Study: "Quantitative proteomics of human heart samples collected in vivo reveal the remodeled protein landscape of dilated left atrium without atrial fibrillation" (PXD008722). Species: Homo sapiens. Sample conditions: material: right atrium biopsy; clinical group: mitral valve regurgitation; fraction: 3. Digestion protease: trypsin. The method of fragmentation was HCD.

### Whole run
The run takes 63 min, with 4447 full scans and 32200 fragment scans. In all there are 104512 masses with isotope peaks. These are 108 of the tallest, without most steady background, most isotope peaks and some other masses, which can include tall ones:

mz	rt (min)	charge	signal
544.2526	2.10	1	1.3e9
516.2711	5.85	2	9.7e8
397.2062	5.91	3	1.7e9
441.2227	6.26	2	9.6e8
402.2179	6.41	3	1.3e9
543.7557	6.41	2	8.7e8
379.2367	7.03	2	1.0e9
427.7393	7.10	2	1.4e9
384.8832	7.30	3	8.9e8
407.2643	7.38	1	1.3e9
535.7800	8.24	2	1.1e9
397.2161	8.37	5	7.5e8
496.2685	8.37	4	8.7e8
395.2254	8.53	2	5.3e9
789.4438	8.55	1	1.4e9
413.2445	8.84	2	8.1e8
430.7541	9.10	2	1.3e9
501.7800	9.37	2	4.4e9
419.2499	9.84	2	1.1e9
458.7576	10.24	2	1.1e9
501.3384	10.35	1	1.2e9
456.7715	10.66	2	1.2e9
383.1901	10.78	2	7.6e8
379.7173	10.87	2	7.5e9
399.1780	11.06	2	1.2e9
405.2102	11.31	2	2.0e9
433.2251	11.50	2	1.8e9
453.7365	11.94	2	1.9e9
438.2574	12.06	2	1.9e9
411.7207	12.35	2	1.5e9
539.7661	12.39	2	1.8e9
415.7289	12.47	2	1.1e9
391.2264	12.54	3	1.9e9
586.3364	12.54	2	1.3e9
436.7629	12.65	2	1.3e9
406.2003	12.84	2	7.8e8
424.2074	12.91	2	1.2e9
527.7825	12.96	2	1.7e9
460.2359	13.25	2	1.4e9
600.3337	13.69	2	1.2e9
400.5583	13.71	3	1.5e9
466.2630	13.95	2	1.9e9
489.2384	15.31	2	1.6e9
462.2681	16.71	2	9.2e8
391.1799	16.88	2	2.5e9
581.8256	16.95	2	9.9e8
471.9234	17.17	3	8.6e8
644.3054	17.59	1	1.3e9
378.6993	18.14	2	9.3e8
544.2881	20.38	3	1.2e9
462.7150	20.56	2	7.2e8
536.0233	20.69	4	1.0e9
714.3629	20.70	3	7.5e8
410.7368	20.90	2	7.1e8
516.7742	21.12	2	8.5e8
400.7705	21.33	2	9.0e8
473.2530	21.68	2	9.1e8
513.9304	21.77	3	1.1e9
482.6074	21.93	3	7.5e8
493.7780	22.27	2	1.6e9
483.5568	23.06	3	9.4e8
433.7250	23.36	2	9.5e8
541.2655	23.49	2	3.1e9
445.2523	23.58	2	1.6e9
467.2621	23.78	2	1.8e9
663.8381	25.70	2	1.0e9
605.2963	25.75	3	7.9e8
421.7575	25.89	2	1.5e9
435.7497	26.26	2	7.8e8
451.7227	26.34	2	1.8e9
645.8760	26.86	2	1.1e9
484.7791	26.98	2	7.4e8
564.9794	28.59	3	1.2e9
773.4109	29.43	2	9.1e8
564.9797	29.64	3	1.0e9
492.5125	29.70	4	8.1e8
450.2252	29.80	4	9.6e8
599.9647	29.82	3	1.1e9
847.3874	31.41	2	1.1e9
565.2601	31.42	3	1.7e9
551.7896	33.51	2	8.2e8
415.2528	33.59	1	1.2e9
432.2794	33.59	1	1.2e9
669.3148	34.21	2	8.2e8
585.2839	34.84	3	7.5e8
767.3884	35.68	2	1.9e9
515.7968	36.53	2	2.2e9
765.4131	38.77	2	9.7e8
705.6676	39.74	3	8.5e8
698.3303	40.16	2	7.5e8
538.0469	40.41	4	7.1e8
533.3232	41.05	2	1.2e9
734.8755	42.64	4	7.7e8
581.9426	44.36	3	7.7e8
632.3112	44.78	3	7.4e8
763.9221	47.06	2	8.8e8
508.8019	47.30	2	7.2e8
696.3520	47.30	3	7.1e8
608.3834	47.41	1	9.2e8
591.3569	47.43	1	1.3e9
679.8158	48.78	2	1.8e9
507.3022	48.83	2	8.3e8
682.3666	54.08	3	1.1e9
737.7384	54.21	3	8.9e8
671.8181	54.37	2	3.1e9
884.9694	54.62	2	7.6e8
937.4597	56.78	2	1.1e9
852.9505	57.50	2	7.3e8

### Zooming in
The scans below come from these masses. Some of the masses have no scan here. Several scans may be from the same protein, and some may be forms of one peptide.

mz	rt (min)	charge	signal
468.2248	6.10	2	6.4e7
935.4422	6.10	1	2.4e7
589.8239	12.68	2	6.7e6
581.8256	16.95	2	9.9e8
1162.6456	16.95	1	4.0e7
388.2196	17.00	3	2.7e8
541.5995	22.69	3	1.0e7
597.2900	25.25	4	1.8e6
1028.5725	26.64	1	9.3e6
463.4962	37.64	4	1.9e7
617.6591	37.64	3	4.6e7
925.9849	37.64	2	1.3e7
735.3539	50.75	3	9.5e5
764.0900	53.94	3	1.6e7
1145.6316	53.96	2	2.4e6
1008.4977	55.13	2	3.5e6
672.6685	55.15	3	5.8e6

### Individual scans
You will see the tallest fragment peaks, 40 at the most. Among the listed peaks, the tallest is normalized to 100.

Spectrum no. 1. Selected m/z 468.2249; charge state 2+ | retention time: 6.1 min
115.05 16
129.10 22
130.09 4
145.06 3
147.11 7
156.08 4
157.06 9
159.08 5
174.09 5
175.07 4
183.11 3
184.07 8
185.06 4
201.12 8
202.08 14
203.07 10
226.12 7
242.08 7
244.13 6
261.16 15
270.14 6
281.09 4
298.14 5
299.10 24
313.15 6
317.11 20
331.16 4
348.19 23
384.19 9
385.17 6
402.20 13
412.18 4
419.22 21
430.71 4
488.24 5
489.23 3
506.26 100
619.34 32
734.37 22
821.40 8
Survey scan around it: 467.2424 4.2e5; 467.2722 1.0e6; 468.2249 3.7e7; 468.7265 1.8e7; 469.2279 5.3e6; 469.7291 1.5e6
Call: GGSDISASNK
Reliability: confident
Ions assigned:
b2+: 115.05
y1-H2O+: 129.10
y1-NH3+: 130.09
int GS: 145.06
y1+: 147.11
int SA: 159.08
a3+: 174.09
int SD-CO: 175.07
int IS-H2O: 183.11
b3-H2O+: 184.07
int SD-H2O: 185.06
int IS: 201.12
b3+: 202.08
int SD: 203.07
y2-NH3+: 244.13
y2+: 261.16
b4-H2O+: 299.10
b4+: 317.11
y3-NH3+: 331.16
y3+: 348.19
y4-NH3+: 402.20
b5-H2O+: 412.18
y4+: 419.22
y9-H2O++: 430.71
y5-H2O+: 488.24
y5-NH3+: 489.23
y5+: 506.26
y6+: 619.34
y7+: 734.37
y8+: 821.40

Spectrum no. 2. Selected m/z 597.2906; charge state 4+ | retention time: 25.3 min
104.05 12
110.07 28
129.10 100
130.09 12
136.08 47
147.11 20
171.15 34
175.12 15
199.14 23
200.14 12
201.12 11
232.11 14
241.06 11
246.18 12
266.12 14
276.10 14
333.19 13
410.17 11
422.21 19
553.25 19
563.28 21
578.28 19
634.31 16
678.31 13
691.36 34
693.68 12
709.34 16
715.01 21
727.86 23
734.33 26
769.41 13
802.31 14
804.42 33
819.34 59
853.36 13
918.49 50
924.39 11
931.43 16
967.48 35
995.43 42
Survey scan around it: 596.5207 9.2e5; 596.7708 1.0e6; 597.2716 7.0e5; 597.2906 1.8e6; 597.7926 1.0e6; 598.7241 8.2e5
Call: W(+31.99)QRGGSDISASNKYGLATEGTR
Reliability: doubtful
Ions assigned:
immonium Y: 136.08
y1+: 175.12
y3+: 333.19
b7++: 410.17
y5+: 563.28
y6+: 634.31
y14++: 727.86
b7-NH3+: 802.31
y8+: 804.42
b7+: 819.34
y9+: 967.48

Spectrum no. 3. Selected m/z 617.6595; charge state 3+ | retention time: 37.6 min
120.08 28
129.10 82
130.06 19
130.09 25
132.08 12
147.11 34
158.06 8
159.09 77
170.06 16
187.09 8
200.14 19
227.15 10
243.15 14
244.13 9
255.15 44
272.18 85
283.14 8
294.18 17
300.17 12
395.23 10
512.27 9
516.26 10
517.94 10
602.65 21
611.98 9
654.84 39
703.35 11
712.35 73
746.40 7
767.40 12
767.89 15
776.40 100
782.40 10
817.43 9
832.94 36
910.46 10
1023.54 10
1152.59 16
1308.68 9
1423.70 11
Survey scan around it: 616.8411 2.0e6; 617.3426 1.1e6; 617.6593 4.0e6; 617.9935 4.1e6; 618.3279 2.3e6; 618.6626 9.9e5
Call: WLKDGVELTREETFK
Reliability: confident
Ions assigned:
immonium F: 120.08
y1-H2O+: 129.10
y1-NH3+: 130.09
y1+: 147.11
immonium W: 159.09
int KD: 244.13
a2+: 272.18
y2+: 294.18
b2+: 300.17
y3+: 395.23
y13+++: 517.94
precursor-NH3+++: 611.98
y11++: 654.84
y12-H2O++: 703.35
y12++: 712.35
y13-H2O++: 767.40
y13-NH3++: 767.89
y13++: 776.40
y14++: 832.94
y7+: 910.46
y8+: 1023.54
y9+: 1152.59
y11+: 1308.68
y12+: 1423.70

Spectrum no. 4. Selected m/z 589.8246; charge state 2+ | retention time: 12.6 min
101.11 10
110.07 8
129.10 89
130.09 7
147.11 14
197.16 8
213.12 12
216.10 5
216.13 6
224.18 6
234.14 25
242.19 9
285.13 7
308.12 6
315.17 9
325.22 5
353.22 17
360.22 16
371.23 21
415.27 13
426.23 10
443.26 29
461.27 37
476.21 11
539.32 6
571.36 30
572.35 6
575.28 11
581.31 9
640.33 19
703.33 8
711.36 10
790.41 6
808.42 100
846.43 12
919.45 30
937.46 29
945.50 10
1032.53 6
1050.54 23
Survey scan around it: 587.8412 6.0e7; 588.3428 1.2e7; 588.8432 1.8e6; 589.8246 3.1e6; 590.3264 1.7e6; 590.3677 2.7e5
Call: unknown

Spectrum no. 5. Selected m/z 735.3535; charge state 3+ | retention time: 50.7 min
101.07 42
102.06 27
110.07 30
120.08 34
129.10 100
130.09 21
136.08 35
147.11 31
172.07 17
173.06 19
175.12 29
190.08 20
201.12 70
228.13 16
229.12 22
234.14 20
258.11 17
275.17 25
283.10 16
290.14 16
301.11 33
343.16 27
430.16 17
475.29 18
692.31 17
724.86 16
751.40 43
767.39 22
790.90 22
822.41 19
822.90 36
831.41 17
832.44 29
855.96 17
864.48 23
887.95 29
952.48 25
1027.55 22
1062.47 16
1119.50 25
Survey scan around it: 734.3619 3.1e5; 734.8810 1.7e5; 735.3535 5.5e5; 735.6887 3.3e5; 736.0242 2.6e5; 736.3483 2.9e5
Call: N(+0.98)GQEIQM(+15.99)SGSKYIFESIGAK
Reliability: fairly confident
Also possible: NGQ(+0.98)EIQM(+15.99)SGSKYIFESIGAK - doubtful
Localization is not certain.
Ions assigned, assuming the first:
immonium Q: 101.07
immonium E: 102.06
immonium F: 120.08
y1-H2O+: 129.10
y1-NH3+: 130.09
immonium Y: 136.08
y1+: 147.11
b2+: 173.06
y2-NH3+: 201.12
int QE: 258.11
y3+: 275.17
b3-H2O+: 283.10
b3+: 301.11
b4+: 430.16
y5+: 475.29
y7+: 751.40
y14++: 767.39
y15-H2O++: 822.41
y15-NH3++: 822.90
y15++: 831.41
y16-CH4SO++: 855.96
y8+: 864.48
y16++: 887.95
y17++: 952.48
y9+: 1027.55

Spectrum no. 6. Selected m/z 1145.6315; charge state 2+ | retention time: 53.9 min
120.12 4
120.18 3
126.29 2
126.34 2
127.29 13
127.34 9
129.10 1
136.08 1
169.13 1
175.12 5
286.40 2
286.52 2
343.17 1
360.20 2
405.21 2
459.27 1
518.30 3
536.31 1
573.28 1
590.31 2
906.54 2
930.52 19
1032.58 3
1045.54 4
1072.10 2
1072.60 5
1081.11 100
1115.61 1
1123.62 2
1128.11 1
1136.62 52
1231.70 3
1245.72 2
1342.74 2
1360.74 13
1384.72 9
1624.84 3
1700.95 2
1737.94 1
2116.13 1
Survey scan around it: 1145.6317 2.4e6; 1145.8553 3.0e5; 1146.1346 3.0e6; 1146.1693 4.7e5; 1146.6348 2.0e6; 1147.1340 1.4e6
Call: EPPVLITRPLEDQLVMVGQR
Reliability: confident
Ions assigned:
y1+: 175.12
y3-NH3+: 343.17
y3+: 360.20
b4-H2O+: 405.21
y4+: 459.27
b5-H2O+: 518.30
b5+: 536.31
y5-NH3+: 573.28
y5+: 590.31
b8+: 906.54
y8+: 930.52
y18++: 1032.58
y9+: 1045.54
y19-H2O++: 1072.10
y19-NH3++: 1072.60
y19++: 1081.11
precursor-H2O++: 1136.62
b11+: 1245.72
b12-H2O+: 1342.74
b12+: 1360.74
y12+: 1384.72
y14-NH3+: 1624.84
b15+: 1700.95
y15-NH3+: 1737.94
b19+: 2116.13

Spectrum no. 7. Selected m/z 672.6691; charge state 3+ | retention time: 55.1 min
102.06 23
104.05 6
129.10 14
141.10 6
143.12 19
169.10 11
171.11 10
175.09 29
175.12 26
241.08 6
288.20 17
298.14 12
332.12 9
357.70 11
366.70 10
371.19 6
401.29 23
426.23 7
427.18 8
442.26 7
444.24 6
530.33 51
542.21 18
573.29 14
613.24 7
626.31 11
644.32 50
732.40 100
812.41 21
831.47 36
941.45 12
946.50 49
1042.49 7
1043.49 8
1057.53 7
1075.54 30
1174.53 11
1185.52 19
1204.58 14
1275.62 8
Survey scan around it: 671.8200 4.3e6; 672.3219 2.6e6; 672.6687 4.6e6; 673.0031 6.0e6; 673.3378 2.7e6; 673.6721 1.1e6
Call: DSKLEAPAEEDVW(+15.99)EILR
Reliability: fairly confident
Ions assigned:
immonium E: 102.06
int AP-CO: 141.10
int AP: 169.10
y1+: 175.12
y2+: 288.20
int EAP: 298.14
int W(+15.99)E: 332.12
y5-H2O++: 357.70
y5++: 366.70
b7++: 371.19
y3+: 401.29
b4-H2O+: 426.23
int PAEE: 427.18
int KLEA: 442.26
b4+: 444.24
y4+: 530.33
int PAEED: 542.21
b5+: 573.29
b6-H2O+: 626.31
b6+: 644.32
y5+: 732.40
b8+: 812.41
y6+: 831.47
b9+: 941.45
y7+: 946.50
y8-H2O+: 1057.53
y8+: 1075.54
b11+: 1185.52
y9+: 1204.58
y10+: 1275.62

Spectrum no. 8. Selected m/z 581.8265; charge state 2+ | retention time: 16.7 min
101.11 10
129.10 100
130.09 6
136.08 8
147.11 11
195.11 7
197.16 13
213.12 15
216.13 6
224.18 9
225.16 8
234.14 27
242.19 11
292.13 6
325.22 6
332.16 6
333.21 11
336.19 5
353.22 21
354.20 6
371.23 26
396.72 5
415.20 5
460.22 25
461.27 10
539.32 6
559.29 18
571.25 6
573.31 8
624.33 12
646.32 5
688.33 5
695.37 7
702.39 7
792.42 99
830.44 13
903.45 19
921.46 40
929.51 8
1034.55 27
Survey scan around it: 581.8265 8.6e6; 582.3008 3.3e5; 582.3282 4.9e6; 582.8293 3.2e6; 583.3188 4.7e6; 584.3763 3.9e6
Call: KLEPAYQVSK
Reliability: confident
Ions assigned:
a1+: 101.11
y1-H2O+: 129.10
y1-NH3+: 130.09
immonium Y: 136.08
y1+: 147.11
y2-H2O+: 216.13
b2-H2O+: 224.18
b2-NH3+: 225.16
y2+: 234.14
b2+: 242.19
int YQ: 292.13
int PAY: 332.16
y3+: 333.21
b3-H2O+: 353.22
b3-NH3+: 354.20
b3+: 371.23
y7++: 396.72
int PAYQ: 460.22
y4+: 461.27
b5+: 539.32
int PAYQV: 559.29
precursor-NH3++: 573.31
y5+: 624.33
int PAYQVS: 646.32
y6+: 695.37
b6+: 702.39
y7+: 792.42
b7+: 830.44
y8-H2O+: 903.45
y8+: 921.46
b8+: 929.51
y9+: 1034.55

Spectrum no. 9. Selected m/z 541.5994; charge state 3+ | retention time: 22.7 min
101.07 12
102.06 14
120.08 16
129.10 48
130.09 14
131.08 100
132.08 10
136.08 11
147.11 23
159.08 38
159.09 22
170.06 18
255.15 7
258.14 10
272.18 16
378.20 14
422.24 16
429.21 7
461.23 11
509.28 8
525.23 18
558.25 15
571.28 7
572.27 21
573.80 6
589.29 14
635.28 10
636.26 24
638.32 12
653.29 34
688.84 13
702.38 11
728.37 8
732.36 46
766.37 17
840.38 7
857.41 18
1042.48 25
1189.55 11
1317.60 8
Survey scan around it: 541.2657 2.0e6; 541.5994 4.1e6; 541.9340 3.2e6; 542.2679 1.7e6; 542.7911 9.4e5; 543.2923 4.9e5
Call: WLKN(+0.98)GQEIQM(+15.99)SGSK
Reliability: leaning
Also possible: WLKNGQ(+0.98)EIQM(+15.99)SGSK - doubtful
Localization is not certain.
Ions assigned, assuming the first:
immonium Q: 101.07
immonium E: 102.06
y1-H2O+: 129.10
y1-NH3+: 130.09
y1+: 147.11
immonium W: 159.09
a2+: 272.18
y4+: 378.20
b7++: 429.21
y5-CH4SO+: 461.23
y5+: 525.23
y6-CH4SO+: 589.29
y6-H2O+: 635.28
y6-NH3+: 636.26
y6+: 653.29
y7-CH4SO+: 702.38
b6+: 728.37
y7+: 766.37
b7-NH3+: 840.38
b7+: 857.41

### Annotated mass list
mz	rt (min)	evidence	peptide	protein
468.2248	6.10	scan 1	GGSDISASNK	MYBPC3
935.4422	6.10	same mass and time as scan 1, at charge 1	GGSDISASNK	MYBPC3
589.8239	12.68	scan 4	unlabelled	-
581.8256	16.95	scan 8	KLEPAYQVSK	MYBPC3
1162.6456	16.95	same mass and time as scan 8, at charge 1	KLEPAYQVSK	MYBPC3
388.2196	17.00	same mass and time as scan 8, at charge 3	KLEPAYQVSK	MYBPC3
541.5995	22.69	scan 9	WLKN(+0.98)GQEIQM(+15.99)SGSK (site uncertain)	MYBPC3
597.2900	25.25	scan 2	W(+31.99)QRGGSDISASNKYGLATEGTR (only a guess)	MYBPC3, if the peptide is right
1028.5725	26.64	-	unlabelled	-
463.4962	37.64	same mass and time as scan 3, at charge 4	WLKDGVELTREETFK	MYBPC3
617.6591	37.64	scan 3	WLKDGVELTREETFK	MYBPC3
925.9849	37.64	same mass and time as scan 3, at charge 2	WLKDGVELTREETFK	MYBPC3
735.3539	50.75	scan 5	N(+0.98)GQEIQM(+15.99)SGSKYIFESIGAK (site uncertain)	MYBPC3
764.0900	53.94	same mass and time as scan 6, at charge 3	EPPVLITRPLEDQLVMVGQR	MYBPC3
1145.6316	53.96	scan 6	EPPVLITRPLEDQLVMVGQR	MYBPC3
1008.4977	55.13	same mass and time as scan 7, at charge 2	DSKLEAPAEEDVW(+15.99)EILR	MYBPC3
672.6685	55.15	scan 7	DSKLEAPAEEDVW(+15.99)EILR	MYBPC3

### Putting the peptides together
- Scans 1, 3, 5, 6, 7, 8 and 9: 7 peptides of Myosin-binding protein C, cardiac-type (MYBPC3, Q14896). These scans cover residues 45-54, 310-326, 368-377, 396-418, 451-470 and 486-500 of its 1274 residues. Scan 2 may belong here too.